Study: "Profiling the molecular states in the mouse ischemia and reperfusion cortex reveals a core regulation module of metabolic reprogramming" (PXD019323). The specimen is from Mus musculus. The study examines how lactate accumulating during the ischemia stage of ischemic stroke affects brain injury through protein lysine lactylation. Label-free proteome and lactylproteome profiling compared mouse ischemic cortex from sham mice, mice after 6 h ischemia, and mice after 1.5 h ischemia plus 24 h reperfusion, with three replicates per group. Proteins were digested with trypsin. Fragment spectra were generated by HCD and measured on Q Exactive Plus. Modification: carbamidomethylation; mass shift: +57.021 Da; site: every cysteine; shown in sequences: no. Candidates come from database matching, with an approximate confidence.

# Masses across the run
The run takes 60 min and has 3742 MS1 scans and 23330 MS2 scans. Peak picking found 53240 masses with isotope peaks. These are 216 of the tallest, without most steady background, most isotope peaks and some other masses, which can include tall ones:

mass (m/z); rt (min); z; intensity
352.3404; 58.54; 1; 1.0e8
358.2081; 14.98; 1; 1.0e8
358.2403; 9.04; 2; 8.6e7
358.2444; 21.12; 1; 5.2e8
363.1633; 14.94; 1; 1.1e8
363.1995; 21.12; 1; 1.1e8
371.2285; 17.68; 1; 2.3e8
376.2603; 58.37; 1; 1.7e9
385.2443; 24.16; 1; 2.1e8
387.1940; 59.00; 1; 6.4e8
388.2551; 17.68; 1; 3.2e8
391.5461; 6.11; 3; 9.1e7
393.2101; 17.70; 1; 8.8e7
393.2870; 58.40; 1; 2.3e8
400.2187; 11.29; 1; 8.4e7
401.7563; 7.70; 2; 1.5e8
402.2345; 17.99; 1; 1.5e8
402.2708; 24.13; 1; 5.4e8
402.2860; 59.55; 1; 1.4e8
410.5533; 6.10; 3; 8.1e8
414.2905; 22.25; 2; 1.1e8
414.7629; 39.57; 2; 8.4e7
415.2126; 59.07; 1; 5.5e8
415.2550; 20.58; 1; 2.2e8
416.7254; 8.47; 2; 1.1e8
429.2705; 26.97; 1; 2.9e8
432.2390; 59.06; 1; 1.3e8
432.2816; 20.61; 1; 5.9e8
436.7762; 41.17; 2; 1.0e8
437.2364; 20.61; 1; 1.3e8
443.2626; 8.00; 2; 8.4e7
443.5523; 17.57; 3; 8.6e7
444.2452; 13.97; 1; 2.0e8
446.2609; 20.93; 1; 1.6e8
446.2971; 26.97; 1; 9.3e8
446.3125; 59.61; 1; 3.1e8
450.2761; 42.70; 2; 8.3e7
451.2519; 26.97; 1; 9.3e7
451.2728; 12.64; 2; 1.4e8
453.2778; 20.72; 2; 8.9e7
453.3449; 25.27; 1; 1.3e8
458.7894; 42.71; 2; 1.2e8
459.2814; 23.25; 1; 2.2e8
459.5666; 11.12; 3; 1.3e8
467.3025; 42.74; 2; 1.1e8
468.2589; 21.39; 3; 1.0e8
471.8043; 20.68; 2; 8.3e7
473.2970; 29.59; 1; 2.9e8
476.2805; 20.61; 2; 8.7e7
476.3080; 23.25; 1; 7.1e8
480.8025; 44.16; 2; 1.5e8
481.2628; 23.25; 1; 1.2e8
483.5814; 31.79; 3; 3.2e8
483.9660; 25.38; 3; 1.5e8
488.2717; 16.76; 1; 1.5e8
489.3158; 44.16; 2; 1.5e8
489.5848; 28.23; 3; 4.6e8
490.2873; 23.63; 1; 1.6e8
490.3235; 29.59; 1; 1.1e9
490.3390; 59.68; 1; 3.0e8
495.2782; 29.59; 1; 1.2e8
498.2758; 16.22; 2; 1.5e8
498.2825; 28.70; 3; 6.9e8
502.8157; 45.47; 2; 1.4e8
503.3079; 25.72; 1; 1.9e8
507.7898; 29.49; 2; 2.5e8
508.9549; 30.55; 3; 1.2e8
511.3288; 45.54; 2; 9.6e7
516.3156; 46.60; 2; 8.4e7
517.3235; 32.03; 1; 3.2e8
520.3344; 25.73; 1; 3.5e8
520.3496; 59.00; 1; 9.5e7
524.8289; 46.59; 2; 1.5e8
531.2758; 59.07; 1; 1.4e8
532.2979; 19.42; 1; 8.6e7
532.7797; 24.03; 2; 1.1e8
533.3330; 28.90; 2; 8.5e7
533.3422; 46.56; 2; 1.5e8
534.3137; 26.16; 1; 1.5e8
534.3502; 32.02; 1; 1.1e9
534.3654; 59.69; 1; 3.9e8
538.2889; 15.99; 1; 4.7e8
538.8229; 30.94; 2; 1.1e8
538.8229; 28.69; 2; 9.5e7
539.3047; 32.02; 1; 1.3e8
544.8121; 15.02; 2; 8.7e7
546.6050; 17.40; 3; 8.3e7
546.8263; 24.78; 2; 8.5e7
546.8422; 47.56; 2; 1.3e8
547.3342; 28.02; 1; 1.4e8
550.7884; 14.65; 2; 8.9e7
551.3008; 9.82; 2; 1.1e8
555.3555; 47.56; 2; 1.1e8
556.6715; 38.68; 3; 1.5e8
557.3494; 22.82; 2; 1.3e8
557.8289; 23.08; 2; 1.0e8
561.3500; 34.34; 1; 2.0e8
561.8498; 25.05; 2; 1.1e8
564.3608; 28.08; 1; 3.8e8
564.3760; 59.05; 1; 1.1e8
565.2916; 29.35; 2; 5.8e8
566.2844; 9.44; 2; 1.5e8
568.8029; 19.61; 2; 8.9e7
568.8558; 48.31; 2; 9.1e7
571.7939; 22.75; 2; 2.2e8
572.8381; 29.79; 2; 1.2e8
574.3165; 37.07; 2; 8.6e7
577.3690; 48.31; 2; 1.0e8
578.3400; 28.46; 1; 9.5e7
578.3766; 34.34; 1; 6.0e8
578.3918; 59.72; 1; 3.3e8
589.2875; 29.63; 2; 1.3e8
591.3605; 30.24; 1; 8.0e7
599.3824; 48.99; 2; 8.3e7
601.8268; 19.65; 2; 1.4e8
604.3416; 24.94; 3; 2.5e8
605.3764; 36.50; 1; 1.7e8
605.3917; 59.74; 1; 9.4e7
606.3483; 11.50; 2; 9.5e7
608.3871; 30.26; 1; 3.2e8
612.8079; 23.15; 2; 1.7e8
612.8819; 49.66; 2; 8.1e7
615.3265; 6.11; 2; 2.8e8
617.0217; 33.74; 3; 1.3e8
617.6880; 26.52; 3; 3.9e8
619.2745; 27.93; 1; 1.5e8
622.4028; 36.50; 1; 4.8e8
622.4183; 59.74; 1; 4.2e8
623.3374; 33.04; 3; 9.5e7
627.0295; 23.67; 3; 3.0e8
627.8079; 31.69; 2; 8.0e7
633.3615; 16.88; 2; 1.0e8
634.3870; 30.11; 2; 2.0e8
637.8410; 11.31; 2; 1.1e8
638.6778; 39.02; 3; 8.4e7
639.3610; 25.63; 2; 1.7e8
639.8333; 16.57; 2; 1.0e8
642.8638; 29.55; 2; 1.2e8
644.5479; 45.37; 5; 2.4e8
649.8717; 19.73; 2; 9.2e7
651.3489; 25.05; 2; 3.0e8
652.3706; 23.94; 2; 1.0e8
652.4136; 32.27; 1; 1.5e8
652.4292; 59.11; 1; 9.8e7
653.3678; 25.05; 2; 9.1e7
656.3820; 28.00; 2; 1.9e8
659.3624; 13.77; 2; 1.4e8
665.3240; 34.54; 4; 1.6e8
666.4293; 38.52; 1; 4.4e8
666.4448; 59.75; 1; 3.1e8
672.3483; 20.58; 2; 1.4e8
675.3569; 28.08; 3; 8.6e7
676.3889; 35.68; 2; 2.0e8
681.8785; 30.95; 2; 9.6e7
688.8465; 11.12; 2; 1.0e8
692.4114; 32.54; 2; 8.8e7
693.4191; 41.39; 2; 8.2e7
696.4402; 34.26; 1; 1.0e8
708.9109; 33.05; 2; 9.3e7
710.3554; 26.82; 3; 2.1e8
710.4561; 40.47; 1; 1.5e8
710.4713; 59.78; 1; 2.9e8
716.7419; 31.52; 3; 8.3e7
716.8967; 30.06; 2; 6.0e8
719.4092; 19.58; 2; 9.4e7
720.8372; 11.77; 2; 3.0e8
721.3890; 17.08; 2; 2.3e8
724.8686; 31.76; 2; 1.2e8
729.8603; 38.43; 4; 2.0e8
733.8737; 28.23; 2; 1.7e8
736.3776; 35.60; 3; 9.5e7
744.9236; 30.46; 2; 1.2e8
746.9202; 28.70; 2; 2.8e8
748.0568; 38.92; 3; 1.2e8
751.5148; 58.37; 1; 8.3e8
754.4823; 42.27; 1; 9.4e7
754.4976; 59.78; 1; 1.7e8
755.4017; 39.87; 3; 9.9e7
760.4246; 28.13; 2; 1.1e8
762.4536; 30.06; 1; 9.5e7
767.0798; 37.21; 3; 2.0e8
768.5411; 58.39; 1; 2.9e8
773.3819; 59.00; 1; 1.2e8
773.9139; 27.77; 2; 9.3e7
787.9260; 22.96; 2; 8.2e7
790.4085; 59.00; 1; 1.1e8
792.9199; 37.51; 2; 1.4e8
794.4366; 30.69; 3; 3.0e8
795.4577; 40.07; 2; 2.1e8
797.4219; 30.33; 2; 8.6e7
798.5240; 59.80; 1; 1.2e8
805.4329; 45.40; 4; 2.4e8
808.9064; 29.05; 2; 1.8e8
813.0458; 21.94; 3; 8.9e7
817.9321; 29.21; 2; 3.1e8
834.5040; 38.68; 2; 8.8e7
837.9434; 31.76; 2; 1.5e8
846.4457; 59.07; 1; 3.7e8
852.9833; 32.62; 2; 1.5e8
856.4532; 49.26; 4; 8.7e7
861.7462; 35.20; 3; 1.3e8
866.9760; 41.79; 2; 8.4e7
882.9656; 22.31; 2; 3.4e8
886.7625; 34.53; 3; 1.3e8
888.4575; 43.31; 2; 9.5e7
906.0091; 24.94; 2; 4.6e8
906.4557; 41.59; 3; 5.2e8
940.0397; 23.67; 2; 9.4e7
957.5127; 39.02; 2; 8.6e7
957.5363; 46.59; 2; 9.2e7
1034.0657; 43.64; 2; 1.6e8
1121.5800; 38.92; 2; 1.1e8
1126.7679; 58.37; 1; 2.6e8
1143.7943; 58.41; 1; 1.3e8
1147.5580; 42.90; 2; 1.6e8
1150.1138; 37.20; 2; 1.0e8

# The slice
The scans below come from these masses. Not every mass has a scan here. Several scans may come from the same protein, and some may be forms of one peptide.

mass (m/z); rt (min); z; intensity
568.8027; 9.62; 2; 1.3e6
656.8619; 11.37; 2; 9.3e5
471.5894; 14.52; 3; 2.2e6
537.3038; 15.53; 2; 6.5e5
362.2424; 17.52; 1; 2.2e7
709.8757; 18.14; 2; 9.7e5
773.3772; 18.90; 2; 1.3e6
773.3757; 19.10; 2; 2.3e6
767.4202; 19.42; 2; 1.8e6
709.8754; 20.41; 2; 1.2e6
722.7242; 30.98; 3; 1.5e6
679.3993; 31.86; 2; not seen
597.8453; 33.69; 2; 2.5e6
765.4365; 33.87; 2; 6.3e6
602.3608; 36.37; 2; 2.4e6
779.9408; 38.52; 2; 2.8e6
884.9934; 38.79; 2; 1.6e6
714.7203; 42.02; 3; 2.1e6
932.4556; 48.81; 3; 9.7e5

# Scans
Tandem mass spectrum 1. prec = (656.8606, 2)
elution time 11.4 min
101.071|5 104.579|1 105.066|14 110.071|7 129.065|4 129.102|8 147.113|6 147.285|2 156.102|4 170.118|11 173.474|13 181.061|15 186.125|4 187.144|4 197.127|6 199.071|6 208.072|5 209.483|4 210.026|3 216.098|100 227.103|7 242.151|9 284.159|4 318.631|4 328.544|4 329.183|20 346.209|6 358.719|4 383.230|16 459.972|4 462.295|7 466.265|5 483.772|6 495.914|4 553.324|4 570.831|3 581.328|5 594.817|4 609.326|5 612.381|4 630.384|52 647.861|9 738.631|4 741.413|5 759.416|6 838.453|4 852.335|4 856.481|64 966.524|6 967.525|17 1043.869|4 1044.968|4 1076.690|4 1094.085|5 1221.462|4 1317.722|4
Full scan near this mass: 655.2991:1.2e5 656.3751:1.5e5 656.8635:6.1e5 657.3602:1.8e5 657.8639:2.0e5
Assignments:
147.113 → y1+
462.295 → y3+
630.384 → y5+
856.481 → y7+
216.098 → b2+
329.183 → b3+
129.102 → y1-H2O+
741.413 → y6-H2O+
966.524 → y8-H2O+
483.772 → y8-H2O++
199.071 → b2-NH3+
647.861 → precursor-H2O++
227.103 → int. PE
242.151 → int. QL
383.230 → int. PAK(hib)
609.326 → int. PEPAK(hib)
101.071 → Imm-Q
ID: SQLQPEPAK(hib)TK
Confidence: 90%
Alternatives: none close
From: ERC protein 2 (Erc2, Q6PH08)

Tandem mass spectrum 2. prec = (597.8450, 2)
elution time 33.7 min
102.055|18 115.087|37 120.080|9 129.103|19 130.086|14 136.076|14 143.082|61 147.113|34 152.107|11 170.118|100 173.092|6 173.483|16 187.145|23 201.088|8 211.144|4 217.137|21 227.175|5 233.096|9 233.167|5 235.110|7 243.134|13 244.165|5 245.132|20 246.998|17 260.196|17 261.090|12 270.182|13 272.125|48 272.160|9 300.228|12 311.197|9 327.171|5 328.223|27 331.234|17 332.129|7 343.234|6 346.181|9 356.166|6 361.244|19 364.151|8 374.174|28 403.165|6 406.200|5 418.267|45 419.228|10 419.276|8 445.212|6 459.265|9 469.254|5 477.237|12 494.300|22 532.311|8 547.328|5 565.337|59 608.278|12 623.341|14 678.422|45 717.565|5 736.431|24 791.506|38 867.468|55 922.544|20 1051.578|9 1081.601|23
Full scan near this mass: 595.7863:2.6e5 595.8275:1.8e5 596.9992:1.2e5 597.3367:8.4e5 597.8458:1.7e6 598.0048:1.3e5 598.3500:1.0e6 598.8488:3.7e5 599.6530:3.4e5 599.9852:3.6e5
Assignments:
147.113 → y1+
260.196 → y2+
331.234 → y3+
494.300 → y4+
623.341 → y5+
736.431 → y6+
867.468 → y7+
1081.601 → y8+
328.223 → b2+
459.265 → b3+
129.103 → y1-H2O+
130.086 → y1-NH3+
311.197 → b2-NH3+
300.228 → a2+
356.166 → int. MLE-H2O
364.151 → int. EYA
374.174 → int. MLE
406.200 → int. LEY
477.237 → int. LEYA
102.055 → Imm-E
136.076 → Imm-Y
ID: IK(hib)MLEYALK
Confidence: 90%
Alternatives: none close
From: Striatin-4 (Strn4, P58404) (or a close relative)

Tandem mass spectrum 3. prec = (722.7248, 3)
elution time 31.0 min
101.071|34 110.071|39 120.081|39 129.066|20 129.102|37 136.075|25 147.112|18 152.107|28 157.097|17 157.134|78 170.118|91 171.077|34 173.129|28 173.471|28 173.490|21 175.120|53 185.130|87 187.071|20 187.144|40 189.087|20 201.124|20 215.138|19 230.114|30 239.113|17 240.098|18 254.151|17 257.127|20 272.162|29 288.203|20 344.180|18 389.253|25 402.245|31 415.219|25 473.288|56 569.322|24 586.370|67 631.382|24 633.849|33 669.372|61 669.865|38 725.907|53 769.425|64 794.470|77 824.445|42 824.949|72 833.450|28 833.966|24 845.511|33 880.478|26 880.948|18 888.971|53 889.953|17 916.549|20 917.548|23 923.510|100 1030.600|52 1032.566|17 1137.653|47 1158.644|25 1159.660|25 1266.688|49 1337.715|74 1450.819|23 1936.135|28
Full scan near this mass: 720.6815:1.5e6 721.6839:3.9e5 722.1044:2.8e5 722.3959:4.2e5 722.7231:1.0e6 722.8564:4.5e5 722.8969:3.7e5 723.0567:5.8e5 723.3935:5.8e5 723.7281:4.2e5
Assignments:
175.120 → y1+
288.203 → y2+
402.245 → y3+
473.288 → y4+
586.370 → y5+
794.470 → y7+
923.510 → y8+
1137.653 → y9+
569.322 → y9++
1266.688 → y10+
633.849 → y10++
1337.715 → y11+
669.372 → y11++
1450.819 → y12+
725.907 → y12++
769.425 → y13++
833.450 → y14++
185.130 → b2+
272.162 → b3+
824.445 → y14-H2O++
824.949 → y14-NH3++
888.971 → y15-NH3++
254.151 → b3-H2O+
157.134 → a2+
171.077 → int. ST-H2O
173.129 → int. SL-CO
189.087 → int. ST
201.124 → int. SL
230.114 → int. TQ
257.127 → int. QQ
415.219 → int. AEK(hib)
101.071 → Imm-Q
110.071 → Imm-H
ID: LASTQQSLAEK(hib)EAHLANLR
Confidence: 90%
Alternatives: none close
From: ERC protein 2 (Erc2, Q6PH08)

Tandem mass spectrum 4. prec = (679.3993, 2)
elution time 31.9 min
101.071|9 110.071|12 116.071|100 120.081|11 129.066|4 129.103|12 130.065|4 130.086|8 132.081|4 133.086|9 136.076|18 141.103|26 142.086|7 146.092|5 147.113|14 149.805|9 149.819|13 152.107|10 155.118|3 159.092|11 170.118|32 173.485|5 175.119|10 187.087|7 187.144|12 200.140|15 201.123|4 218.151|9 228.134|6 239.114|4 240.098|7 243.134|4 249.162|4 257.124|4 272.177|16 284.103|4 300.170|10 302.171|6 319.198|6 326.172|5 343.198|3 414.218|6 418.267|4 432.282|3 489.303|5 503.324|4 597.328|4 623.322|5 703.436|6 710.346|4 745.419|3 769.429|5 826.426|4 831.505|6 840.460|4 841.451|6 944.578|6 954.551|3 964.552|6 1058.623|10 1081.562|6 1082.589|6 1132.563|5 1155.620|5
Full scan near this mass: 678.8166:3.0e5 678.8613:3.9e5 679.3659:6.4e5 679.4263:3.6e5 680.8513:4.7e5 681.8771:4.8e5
Assignments:
147.113 → y1+
218.151 → y2+
319.198 → y3+
418.267 → y4+
489.303 → y5+
703.436 → y6+
944.578 → y8+
1058.623 → y9+
300.170 → b2+
414.218 → b3+
129.103 → y1-H2O+
130.086 → y1-NH3+
200.140 → y2-H2O+
201.123 → y2-NH3+
302.171 → y3-NH3+
272.177 → a2+
343.198 → int. AVTA
101.071 → Imm-Q
159.092 → Imm-W
ID: LWNLQK(hib)AVTAK
Confidence: 90%
Alternatives: none close
From: Striatin-4 (Strn4, P58404)

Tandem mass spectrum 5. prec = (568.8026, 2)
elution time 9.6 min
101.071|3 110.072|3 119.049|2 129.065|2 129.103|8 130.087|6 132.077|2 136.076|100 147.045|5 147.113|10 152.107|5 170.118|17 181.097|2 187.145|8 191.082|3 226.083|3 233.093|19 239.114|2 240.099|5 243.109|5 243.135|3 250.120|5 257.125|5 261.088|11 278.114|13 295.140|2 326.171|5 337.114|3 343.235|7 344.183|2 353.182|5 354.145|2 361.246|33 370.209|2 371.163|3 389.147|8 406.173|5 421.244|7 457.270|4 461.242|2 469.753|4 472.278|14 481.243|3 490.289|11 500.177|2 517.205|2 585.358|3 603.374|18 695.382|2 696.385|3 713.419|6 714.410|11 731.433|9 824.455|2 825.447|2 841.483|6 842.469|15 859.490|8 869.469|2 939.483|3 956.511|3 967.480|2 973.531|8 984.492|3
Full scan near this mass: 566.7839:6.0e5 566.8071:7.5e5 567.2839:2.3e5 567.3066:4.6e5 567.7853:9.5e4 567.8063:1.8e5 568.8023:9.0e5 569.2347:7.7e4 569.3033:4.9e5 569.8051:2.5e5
Assignments:
147.113 → y1+
361.246 → y2+
490.289 → y3+
603.374 → y4+
731.433 → y5+
859.490 → y6+
973.531 → y7+
278.114 → b2+
406.173 → b3+
129.103 → y1-H2O+
130.087 → y1-NH3+
343.235 → y2-H2O+
472.278 → y3-H2O+
585.358 → y4-H2O+
713.419 → y5-H2O+
714.410 → y5-NH3+
841.483 → y6-H2O+
842.469 → y6-NH3+
421.244 → y6-H2O++
956.511 → y7-NH3+
261.088 → b2-NH3+
389.147 → b3-NH3+
517.205 → b4-NH3+
250.120 → a2+
243.109 → int. NQ
243.135 → int. LE
257.125 → int. QQ
326.171 → int. EK(hib)-H2O
344.183 → int. EK(hib)
370.209 → int. QQL
457.270 → int. LEK(hib)
101.071 → Imm-Q
136.076 → Imm-Y
ID: YNQQLEK(hib)K
Confidence: 90%
Alternatives: none close
From: ERC protein 2 (Erc2, Q6PH08)

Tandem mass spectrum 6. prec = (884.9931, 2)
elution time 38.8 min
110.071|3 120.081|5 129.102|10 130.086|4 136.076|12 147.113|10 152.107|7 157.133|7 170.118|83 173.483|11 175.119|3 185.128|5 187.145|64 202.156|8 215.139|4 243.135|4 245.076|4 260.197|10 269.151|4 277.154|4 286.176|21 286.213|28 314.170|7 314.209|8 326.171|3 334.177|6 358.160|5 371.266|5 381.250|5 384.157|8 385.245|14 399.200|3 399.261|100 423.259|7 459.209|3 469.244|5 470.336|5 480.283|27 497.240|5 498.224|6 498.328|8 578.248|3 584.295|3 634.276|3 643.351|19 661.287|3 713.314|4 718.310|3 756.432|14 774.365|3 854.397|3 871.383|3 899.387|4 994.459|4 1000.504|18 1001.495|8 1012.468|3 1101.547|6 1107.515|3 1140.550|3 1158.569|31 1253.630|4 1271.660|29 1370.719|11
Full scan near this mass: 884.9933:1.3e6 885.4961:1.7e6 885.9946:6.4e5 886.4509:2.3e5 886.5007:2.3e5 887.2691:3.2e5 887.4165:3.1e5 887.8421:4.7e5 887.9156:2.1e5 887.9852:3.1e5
Assignments:
147.113 → y1+
260.197 → y2+
423.259 → y3+
480.283 → y4+
643.351 → y5+
756.432 → y6+
1000.504 → y8+
1101.547 → y9+
1158.569 → y10+
1271.660 → y11+
1370.719 → y12+
185.128 → b2+
399.261 → b3+
498.328 → b4+
385.245 → b7++
129.102 → y1-H2O+
130.086 → y1-NH3+
1140.550 → y10-H2O+
1253.630 → y11-H2O+
381.250 → b3-H2O+
157.133 → a2+
371.266 → a3+
470.336 → a4+
215.139 → int. EL-CO
243.135 → int. EL
245.076 → int. DE
277.154 → int. LY
286.176 → int. AK(hib)
286.213 → int. K(hib)V-CO
314.209 → int. K(hib)V
334.177 → int. LYG
358.160 → int. DEL
384.157 → int. YGY
459.209 → int. TDEL
497.240 → int. LYGY
136.076 → Imm-Y
ID: IAK(hib)VLGTDELYGYLK
Confidence: 90%
Alternatives: none close
From: Casein kinase II subunit alpha' (Csnk2a2, O54833)

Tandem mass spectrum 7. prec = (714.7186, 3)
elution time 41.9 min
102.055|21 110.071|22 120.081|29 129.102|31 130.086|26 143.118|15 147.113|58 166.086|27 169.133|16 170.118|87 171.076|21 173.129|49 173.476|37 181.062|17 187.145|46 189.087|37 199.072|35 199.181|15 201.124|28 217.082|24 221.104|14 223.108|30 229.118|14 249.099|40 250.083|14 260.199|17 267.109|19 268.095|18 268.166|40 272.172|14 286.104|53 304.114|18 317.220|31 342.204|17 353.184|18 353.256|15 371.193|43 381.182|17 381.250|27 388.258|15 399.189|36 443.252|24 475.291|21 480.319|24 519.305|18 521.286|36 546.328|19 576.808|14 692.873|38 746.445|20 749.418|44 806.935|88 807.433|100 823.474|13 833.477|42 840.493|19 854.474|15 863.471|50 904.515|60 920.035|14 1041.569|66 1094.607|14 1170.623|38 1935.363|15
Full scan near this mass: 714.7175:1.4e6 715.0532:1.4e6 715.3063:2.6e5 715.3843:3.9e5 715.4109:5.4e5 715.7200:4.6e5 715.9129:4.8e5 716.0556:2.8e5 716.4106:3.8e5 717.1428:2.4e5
Assignments:
147.113 → y1+
260.199 → y2+
317.220 → y3+
388.258 → y4+
475.291 → y5+
546.328 → y6+
746.445 → y8+
833.477 → y9+
904.515 → y10+
1041.569 → y11+
521.286 → y11++
1170.623 → y12+
692.873 → y13++
749.418 → y14++
806.935 → y15++
863.471 → y16++
217.082 → b2+
304.114 → b3+
129.102 → y1-H2O+
130.086 → y1-NH3+
576.808 → y12-H2O++
854.474 → y16-H2O++
199.072 → b2-H2O+
286.104 → b3-H2O+
399.189 → b4-H2O+
102.055 → a1+
189.087 → a2+
173.129 → int. SL-CO
201.124 → int. SL
229.118 → int. ID
249.099 → int. EH-H2O
267.109 → int. EH
342.204 → int. LID
443.252 → int. DLK(hib)
110.071 → Imm-H
807.433 → y15++ isotope
ID: ESSLIDLK(hib)EHASSLASAGLK
Confidence: 90%
Alternatives: none close
From: ERC protein 2 (Erc2, Q6PH08)

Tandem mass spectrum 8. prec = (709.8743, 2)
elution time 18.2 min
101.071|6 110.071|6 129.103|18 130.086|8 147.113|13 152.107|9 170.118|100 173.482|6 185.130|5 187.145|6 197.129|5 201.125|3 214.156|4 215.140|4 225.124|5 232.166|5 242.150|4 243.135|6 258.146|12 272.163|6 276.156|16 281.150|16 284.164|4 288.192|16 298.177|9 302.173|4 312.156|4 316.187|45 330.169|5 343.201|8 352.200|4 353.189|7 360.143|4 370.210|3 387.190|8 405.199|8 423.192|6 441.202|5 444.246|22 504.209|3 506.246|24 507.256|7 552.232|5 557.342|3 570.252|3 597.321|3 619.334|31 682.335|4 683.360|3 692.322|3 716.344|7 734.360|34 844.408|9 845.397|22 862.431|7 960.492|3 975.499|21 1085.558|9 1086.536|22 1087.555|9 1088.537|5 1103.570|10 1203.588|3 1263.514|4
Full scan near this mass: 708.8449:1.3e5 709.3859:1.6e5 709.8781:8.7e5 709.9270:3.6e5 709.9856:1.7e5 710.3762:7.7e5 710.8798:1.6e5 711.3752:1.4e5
Assignments:
147.113 → y1+
276.156 → y2+
405.199 → y3+
506.246 → y4+
619.334 → y5+
734.360 → y6+
975.499 → y8+
1103.570 → y9+
316.187 → b2+
444.246 → b3+
343.201 → b5++
129.103 → y1-H2O+
130.086 → y1-NH3+
258.146 → y2-H2O+
387.190 → y3-H2O+
716.344 → y6-H2O+
844.408 → y7-H2O+
845.397 → y7-NH3+
1085.558 → y9-H2O+
1086.536 → y9-NH3+
298.177 → b2-H2O+
288.192 → a2+
187.145 → int. LT-CO
197.129 → int. LT-H2O
214.156 → int. QL-CO
215.140 → int. LT
242.150 → int. QL
312.156 → int. DLT-H2O
330.169 → int. DLT
360.143 → int. TEE
370.210 → int. QLQ
101.071 → Imm-Q
ID: TK(hib)QLQDLTEEK
Confidence: 90%
Alternatives: none close
From: ERC protein 2 (Erc2, Q6PH08)

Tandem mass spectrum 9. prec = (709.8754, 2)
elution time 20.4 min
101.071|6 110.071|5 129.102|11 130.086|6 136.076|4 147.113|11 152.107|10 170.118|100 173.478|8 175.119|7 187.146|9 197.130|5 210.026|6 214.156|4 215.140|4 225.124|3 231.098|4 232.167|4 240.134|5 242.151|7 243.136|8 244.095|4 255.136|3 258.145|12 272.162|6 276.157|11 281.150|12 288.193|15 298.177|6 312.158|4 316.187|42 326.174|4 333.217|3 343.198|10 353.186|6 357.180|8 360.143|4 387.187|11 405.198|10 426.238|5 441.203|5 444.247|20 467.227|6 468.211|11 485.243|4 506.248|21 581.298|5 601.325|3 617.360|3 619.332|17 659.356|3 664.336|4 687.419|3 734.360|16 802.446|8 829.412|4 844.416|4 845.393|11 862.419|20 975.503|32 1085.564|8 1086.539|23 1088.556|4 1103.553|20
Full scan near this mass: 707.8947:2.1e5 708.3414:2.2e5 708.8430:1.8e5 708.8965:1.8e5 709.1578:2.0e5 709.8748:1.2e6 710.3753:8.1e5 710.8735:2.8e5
Same precursor as scan 8, but 2 min later. Shared peaks include scan 8's y1+, y2+, y3+, y4+, y5+, y6+, y8+ and y9+.
Assignments:
147.113 → y1+
276.157 → y2+
405.198 → y3+
506.248 → y4+
619.332 → y5+
734.360 → y6+
862.419 → y7+
975.503 → y8+
1103.553 → y9+
659.356 → y10++
316.187 → b2+
444.247 → b3+
343.198 → b5++
129.102 → y1-H2O+
130.086 → y1-NH3+
258.145 → y2-H2O+
387.187 → y3-H2O+
601.325 → y5-H2O+
844.416 → y7-H2O+
845.393 → y7-NH3+
1086.539 → y9-NH3+
298.177 → b2-H2O+
426.238 → b3-H2O+
288.193 → a2+
187.146 → int. LT-CO
197.130 → int. LT-H2O
214.156 → int. QL-CO
215.140 → int. LT
231.098 → int. TE
242.151 → int. QL
244.095 → int. QD
357.180 → int. LQD
360.143 → int. TEE
101.071 → Imm-Q
ID: TK(hib)QLQDLTEEK
Confidence: 90%
Alternatives: none close
From: ERC protein 2 (Erc2, Q6PH08)

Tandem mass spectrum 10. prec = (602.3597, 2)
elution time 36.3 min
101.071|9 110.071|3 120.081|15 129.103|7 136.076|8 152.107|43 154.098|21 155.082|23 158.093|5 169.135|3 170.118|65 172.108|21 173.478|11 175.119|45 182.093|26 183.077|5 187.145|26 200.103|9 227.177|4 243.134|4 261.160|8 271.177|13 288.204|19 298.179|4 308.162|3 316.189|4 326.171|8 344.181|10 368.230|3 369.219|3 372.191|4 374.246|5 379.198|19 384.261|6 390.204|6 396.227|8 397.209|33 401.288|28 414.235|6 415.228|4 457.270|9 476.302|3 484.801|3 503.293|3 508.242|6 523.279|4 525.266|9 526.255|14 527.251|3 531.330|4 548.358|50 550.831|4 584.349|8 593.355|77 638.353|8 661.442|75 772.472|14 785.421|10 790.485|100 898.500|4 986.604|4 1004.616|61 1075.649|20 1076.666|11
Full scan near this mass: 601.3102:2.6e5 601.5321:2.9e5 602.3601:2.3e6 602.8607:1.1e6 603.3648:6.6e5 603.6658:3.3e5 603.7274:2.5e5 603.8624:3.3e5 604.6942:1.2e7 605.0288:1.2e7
Assignments:
175.119 → y1+
288.204 → y2+
401.288 → y3+
548.358 → y4+
661.442 → y5+
790.485 → y6+
1004.616 → y7+
1075.649 → y8+
200.103 → b2+
414.235 → b3+
158.093 → y1-NH3+
271.177 → y2-NH3+
384.261 → y3-NH3+
531.330 → y4-NH3+
772.472 → y6-H2O+
986.604 → y7-H2O+
182.093 → b2-H2O+
183.077 → b2-NH3+
396.227 → b3-H2O+
397.209 → b3-NH3+
525.266 → b4-H2O+
526.255 → b4-NH3+
638.353 → b5-H2O+
785.421 → b6-H2O+
898.500 → b7-H2O+
101.071 → a1+
172.108 → a2+
593.355 → precursor-H2O++
227.177 → int. LL
243.134 → int. EL
261.160 → int. LF
316.189 → int. K(hib)E-CO
326.171 → int. K(hib)E-H2O
344.181 → int. K(hib)E
372.191 → int. ELF-H2O
374.246 → int. LFL
390.204 → int. ELF
457.270 → int. K(hib)EL
120.081 → Imm-F
ID: QAK(hib)ELFLLR
Confidence: 90%
Alternatives: none close
From: ERC protein 2 (Erc2, Q6PH08) (or a close relative)

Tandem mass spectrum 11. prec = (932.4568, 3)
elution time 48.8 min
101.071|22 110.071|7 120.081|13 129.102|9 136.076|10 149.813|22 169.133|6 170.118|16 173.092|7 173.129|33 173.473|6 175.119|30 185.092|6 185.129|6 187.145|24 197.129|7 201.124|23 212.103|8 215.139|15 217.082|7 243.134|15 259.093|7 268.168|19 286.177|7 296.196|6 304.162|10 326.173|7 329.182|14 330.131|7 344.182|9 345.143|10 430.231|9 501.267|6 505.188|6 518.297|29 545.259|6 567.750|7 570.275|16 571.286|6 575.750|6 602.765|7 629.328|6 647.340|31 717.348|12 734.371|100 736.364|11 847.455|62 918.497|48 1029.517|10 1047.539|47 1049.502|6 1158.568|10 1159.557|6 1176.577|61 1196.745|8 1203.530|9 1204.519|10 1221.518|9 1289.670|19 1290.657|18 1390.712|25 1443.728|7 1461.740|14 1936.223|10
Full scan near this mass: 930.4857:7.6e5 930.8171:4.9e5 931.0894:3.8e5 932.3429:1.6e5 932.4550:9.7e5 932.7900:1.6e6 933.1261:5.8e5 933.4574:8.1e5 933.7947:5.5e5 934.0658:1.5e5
Assignments:
175.119 → y1+
304.162 → y2+
518.297 → y3+
647.340 → y4+
734.371 → y5+
847.455 → y6+
918.497 → y7+
1047.539 → y8+
1176.577 → y9+
1289.670 → y10+
1390.712 → y11+
1461.740 → y12+
201.124 → b2+
329.182 → b3+
430.231 → b4+
545.259 → b5+
1221.518 → b12+
501.267 → y3-NH3+
629.328 → y4-H2O+
717.348 → y5-NH3+
1029.517 → y8-H2O+
1158.568 → y9-H2O+
1159.557 → y9-NH3+
1443.728 → y12-H2O+
1203.530 → b12-H2O+
173.129 → a2+
173.092 → int. TA
185.129 → int. AL
187.145 → int. TL-CO
197.129 → int. TL-H2O
215.139 → int. TL
217.082 → int. TD
243.134 → int. LE
259.093 → int. EE
268.168 → int. TAL-H2O
286.177 → int. TAL
326.173 → int. EK(hib)-H2O
330.131 → int. EEA
344.182 → int. EK(hib)
345.143 → int. QTD
101.071 → Imm-Q
ID: SLQTDSSNTDTALATLEEALSEK(hib)ER
Confidence: 90%
Alternatives: none close
From: ERC protein 2 (Erc2, Q6PH08)

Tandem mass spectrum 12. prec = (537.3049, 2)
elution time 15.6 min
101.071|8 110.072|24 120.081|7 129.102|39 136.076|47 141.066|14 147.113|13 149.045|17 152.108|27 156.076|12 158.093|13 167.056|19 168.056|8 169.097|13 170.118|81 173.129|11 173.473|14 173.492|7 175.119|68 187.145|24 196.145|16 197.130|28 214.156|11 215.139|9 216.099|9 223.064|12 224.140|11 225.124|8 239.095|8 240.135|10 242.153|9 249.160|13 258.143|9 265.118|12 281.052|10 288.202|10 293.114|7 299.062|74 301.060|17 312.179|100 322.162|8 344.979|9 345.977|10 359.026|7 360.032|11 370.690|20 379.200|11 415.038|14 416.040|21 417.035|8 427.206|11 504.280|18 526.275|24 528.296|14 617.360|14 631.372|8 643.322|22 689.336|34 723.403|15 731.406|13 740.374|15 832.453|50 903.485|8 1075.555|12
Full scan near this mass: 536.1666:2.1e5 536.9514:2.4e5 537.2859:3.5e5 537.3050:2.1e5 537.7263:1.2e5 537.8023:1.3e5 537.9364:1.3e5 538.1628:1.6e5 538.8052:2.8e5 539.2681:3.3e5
Assignments:
175.119 → y1+
504.280 → y3+
617.360 → y4+
731.406 → y5+
832.453 → y6+
242.153 → b2+
158.093 → y1-NH3+
224.140 → b2-H2O+
225.124 → b2-NH3+
101.071 → a1+
214.156 → a2+
528.296 → precursor-H2O++
ID: QLTNLK(hib)DR
Confidence: 90%
Alternatives: none close
From: ERC protein 2 (Erc2, Q6PH08)

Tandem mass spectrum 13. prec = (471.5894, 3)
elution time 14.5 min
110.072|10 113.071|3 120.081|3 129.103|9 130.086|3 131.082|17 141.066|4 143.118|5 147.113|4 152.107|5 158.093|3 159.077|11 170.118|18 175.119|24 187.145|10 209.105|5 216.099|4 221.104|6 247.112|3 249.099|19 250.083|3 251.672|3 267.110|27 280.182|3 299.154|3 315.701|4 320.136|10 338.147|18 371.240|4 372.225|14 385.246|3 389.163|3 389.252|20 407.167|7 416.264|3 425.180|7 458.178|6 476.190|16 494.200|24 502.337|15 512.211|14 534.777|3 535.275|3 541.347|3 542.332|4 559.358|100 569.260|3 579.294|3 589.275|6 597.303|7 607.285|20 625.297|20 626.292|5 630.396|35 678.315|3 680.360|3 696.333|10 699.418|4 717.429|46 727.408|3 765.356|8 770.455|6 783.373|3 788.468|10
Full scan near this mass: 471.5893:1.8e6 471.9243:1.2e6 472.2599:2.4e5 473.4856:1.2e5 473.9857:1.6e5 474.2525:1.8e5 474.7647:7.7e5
Assignments:
175.119 → y1+
389.252 → y2+
502.337 → y3+
251.672 → y3++
559.358 → y4+
280.182 → y4++
630.396 → y5+
315.701 → y5++
717.429 → y6+
788.468 → y7+
267.110 → b2+
338.147 → b3+
425.180 → b4+
512.211 → b5+
625.297 → b6+
696.333 → b7+
783.373 → b8+
158.093 → y1-NH3+
371.240 → y2-H2O+
372.225 → y2-NH3+
541.347 → y4-H2O+
542.332 → y4-NH3+
699.418 → y6-H2O+
770.455 → y7-H2O+
249.099 → b2-H2O+
320.136 → b3-H2O+
407.167 → b4-H2O+
494.200 → b5-H2O+
607.285 → b6-H2O+
765.356 → b8-H2O+
597.303 → a6+
131.082 → int. AS-CO
141.066 → int. AS-H2O
159.077 → int. AS
209.105 → int. HA
216.099 → int. SAG
385.246 → int. GLK(hib)
110.072 → Imm-H
ID: EHASSLASAGLK(hib)R
Confidence: 90%
Alternatives: none close
From: ERC protein 2 (Erc2, Q6PH08)

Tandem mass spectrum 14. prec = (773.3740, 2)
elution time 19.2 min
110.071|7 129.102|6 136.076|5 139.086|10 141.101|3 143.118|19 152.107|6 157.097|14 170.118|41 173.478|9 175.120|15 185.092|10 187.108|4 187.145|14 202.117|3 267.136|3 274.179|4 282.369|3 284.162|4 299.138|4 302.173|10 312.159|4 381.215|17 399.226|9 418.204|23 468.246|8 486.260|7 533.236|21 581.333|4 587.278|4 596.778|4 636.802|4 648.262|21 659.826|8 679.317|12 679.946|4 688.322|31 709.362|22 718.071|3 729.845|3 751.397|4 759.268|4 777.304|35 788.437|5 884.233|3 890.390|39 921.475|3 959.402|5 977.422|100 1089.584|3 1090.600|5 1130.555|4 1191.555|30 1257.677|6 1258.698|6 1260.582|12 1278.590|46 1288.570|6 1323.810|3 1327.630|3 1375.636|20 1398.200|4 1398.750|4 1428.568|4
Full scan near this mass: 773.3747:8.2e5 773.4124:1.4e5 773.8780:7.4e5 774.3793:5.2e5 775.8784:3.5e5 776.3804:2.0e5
Assignments:
175.120 → y1+
418.204 → y3+
533.236 → y4+
648.262 → y5+
777.304 → y6+
890.390 → y7+
977.422 → y8+
1191.555 → y9+
1278.590 → y10+
1375.636 → y11+
688.322 → y11++
587.278 → y9-H2O++
1260.582 → y10-H2O+
679.317 → y11-H2O++
143.118 → a2+
157.097 → int. PS-CO
185.092 → int. PS
274.179 → int. SK(hib)-CO
284.162 → int. SK(hib)-H2O
302.173 → int. SK(hib)
381.215 → int. PSK(hib)-H2O
399.226 → int. PSK(hib)
486.260 → int. PSK(hib)S
ID: GLPSK(hib)SLEDDNER
Confidence: 90%
Alternatives: none close
From: ERC protein 2 (Erc2, Q6PH08)

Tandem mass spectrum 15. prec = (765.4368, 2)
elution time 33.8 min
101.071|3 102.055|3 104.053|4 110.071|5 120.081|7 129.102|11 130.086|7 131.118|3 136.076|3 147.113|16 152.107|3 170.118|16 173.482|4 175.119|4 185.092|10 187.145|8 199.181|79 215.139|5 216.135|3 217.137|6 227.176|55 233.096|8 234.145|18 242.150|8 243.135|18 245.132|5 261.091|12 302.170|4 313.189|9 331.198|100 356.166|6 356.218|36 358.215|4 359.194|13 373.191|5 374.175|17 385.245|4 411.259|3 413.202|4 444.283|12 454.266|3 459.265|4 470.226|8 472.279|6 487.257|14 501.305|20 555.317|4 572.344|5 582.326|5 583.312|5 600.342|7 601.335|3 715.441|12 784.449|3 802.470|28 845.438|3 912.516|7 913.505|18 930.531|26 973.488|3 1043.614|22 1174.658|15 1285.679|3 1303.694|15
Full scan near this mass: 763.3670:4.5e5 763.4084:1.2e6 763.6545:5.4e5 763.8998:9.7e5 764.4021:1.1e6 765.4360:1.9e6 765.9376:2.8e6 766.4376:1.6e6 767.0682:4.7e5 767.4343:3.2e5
Assignments:
147.113 → y1+
234.145 → y2+
331.198 → y3+
444.283 → y4+
501.305 → y5+
715.441 → y6+
802.470 → y7+
930.531 → y8+
1043.614 → y9+
1174.658 → y10+
1303.694 → y11+
227.176 → b2+
356.218 → b3+
487.257 → b4+
600.342 → b5+
129.102 → y1-H2O+
130.086 → y1-NH3+
216.135 → y2-H2O+
313.189 → y3-H2O+
784.449 → y7-H2O+
912.516 → y8-H2O+
913.505 → y8-NH3+
1285.679 → y11-H2O+
199.181 → a2+
459.265 → a4+
185.092 → int. PS
215.139 → int. LE-CO
217.137 → int. ML-CO
233.096 → int. EM-CO
242.150 → int. LQ
243.135 → int. LE
245.132 → int. ML
261.091 → int. EM
302.170 → int. SK(hib)
356.166 → int. LEM-H2O
359.194 → int. SK(hib)G
373.191 → int. MLQ
374.175 → int. LEM
385.245 → int. K(hib)GL
472.279 → int. SK(hib)GL
101.071 → Imm-Q
102.055 → Imm-E
104.053 → Imm-M
ID: LLEMLQSK(hib)GLPSK
Confidence: 90%
Alternatives: none close
From: ERC protein 2 (Erc2, Q6PH08)

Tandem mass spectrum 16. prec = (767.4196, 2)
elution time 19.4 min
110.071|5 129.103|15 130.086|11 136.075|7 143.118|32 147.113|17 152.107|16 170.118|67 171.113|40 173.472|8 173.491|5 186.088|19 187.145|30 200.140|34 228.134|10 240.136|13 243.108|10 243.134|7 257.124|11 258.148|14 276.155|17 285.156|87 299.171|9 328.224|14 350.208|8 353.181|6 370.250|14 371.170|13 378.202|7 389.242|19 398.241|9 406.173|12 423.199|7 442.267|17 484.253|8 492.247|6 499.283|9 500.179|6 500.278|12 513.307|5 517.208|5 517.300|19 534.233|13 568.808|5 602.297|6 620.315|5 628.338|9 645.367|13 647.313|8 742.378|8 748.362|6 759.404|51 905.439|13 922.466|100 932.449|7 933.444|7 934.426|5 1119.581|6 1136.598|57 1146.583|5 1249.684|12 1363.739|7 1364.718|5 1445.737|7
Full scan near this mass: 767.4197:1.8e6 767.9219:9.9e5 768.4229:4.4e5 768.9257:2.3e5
Assignments:
147.113 → y1+
276.155 → y2+
389.242 → y3+
517.300 → y4+
645.367 → y5+
759.404 → y6+
922.466 → y7+
1136.598 → y8+
568.808 → y8++
1249.684 → y9+
1363.739 → y10+
171.113 → b2+
285.156 → b3+
398.241 → b4+
129.103 → y1-H2O+
130.086 → y1-NH3+
258.148 → y2-H2O+
499.283 → y4-H2O+
500.278 → y4-NH3+
628.338 → y5-NH3+
742.378 → y6-NH3+
905.439 → y7-NH3+
1119.581 → y8-NH3+
143.118 → a2+
186.088 → int. AN
200.140 → int. NL-CO
228.134 → int. NL
243.108 → int. NQ
243.134 → int. LE
257.124 → int. QQ
299.171 → int. ANL
328.224 → int. LK(hib)
350.208 → int. K(hib)Y-CO
371.170 → int. NQQ
378.202 → int. K(hib)Y
406.173 → int. YNQ
442.267 → int. NLK(hib)
484.253 → int. NQQL
492.247 → int. K(hib)YN
513.307 → int. ANLK(hib)
534.233 → int. YNQQ
136.075 → Imm-Y
ID: VANLK(hib)YNQQLEK
Confidence: 90%
Alternatives: none close
From: ERC protein 2 (Erc2, Q6PH08)

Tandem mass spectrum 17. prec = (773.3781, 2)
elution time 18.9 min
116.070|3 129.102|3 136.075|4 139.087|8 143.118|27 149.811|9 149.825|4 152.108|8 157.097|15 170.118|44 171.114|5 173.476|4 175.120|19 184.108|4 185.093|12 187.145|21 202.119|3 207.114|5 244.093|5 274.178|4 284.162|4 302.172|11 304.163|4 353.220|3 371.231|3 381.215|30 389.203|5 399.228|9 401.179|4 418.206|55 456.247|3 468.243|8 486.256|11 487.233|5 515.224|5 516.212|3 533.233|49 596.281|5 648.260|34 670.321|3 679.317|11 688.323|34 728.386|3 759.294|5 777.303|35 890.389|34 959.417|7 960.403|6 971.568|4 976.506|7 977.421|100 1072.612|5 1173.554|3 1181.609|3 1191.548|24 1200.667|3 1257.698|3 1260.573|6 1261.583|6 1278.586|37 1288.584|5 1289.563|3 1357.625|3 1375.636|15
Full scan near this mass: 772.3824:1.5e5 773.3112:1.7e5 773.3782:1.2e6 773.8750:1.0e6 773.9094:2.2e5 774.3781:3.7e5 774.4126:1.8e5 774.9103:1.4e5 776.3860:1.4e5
The same precursor as scan 14 and at about the same time. The peaks in common include that scan's y5+, y6+, y7+, y8+, y9+, y10+, y11+ and y11++.
Assignments:
175.120 → y1+
304.163 → y2+
418.206 → y3+
533.233 → y4+
648.260 → y5+
777.303 → y6+
890.389 → y7+
977.421 → y8+
1191.548 → y9+
596.281 → y9++
1278.586 → y10+
1375.636 → y11+
688.323 → y11++
171.114 → b2+
401.179 → y3-NH3+
515.224 → y4-H2O+
516.212 → y4-NH3+
759.294 → y6-H2O+
959.417 → y8-H2O+
1260.573 → y10-H2O+
1357.625 → y11-H2O+
679.317 → y11-H2O++
143.118 → a2+
157.097 → int. PS-CO
185.093 → int. PS
244.093 → int. NE
274.178 → int. SK(hib)-CO
284.162 → int. SK(hib)-H2O
302.172 → int. SK(hib)
381.215 → int. PSK(hib)-H2O
389.203 → int. SK(hib)S
399.228 → int. PSK(hib)
486.256 → int. PSK(hib)S
728.386 → int. PSK(hib)SLE
1261.583 → y10-H2O+ isotope
ID: GLPSK(hib)SLEDDNER
Confidence: 90%
Alternatives: none close
From: ERC protein 2 (Erc2, Q6PH08)

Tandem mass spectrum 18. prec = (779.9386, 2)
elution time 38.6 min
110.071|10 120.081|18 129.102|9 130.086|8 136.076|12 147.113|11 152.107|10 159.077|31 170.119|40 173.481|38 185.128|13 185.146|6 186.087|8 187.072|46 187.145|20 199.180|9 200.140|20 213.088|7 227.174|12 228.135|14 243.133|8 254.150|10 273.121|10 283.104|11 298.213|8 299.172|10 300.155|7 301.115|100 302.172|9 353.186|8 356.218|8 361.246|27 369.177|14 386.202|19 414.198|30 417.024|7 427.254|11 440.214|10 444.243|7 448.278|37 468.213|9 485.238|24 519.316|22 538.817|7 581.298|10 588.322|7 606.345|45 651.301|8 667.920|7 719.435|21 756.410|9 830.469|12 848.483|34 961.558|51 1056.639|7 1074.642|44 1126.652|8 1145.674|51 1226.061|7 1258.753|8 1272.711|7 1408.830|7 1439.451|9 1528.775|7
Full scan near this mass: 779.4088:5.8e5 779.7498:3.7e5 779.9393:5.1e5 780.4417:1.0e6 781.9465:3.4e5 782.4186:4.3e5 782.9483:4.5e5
Assignments:
147.113 → y1+
361.246 → y2+
448.278 → y3+
519.316 → y4+
606.345 → y5+
719.435 → y6+
848.483 → y7+
961.558 → y8+
1074.642 → y9+
1145.674 → y10+
1258.753 → y11+
187.072 → b2+
301.115 → b3+
414.198 → b4+
485.238 → b5+
129.102 → y1-H2O+
130.086 → y1-NH3+
830.469 → y7-H2O+
1056.639 → y9-H2O+
283.104 → b3-H2O+
468.213 → b5-NH3+
581.298 → b6-NH3+
159.077 → a2+
273.121 → a3+
386.202 → a4+
185.128 → int. IA
186.087 → int. AN
200.140 → int. NI-CO
228.135 → int. NI
243.133 → int. LE
298.213 → int. IAL
299.172 → int. ANI
302.172 → int. SK(hib)
356.218 → int. LLE
427.254 → int. ALLE
ID: DANIALLELSASK(hib)K
Confidence: 90%
Alternatives: none close
From: ERC protein 2 (Erc2, Q6PH08)

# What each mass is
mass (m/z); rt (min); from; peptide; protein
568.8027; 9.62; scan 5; YNQQLEK(hib)K; Erc2
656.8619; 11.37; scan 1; SQLQPEPAK(hib)TK; Erc2
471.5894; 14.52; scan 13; EHASSLASAGLK(hib)R; Erc2
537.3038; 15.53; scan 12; QLTNLK(hib)DR; Erc2
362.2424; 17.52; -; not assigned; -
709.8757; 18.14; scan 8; TK(hib)QLQDLTEEK; Erc2
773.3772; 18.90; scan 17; GLPSK(hib)SLEDDNER; Erc2
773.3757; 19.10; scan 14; GLPSK(hib)SLEDDNER; Erc2
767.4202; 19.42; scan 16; VANLK(hib)YNQQLEK; Erc2
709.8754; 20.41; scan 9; TK(hib)QLQDLTEEK; Erc2
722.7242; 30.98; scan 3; LASTQQSLAEK(hib)EAHLANLR; Erc2
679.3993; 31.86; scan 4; LWNLQK(hib)AVTAK; Strn4
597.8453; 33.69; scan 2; IK(hib)MLEYALK; Strn4 (or a close relative)
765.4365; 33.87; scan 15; LLEMLQSK(hib)GLPSK; Erc2
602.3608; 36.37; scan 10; QAK(hib)ELFLLR; Erc2 (or a close relative)
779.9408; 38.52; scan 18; DANIALLELSASK(hib)K; Erc2
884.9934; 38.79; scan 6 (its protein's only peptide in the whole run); IAK(hib)VLGTDELYGYLK; Csnk2a2 (rests on one peptide)
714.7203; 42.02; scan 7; ESSLIDLK(hib)EHASSLASAGLK; Erc2
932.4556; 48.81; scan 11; SLQTDSSNTDTALATLEEALSEK(hib)ER; Erc2

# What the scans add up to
- Scans 1, 3, 5, 7, 8, 9, 10, 11, 12, 13, 14, 15, 16, 17 and 18: 13 peptides of ERC protein 2 (Erc2, Q6PH08). These scans cover residues 273-281, 308-328, 364-374, 510-520, 561-568, 571-595, 640-660, 765-777, 823-841 and 867-880 of its 957 residues. 1 of the peptides could also come from a close relative.
- Scans 2 and 4: 2 peptides of Striatin-4 (Strn4, P58404). These scans cover residues 118-126 and 471-481 of its 760 residues. 1 of the peptides could also come from a close relative.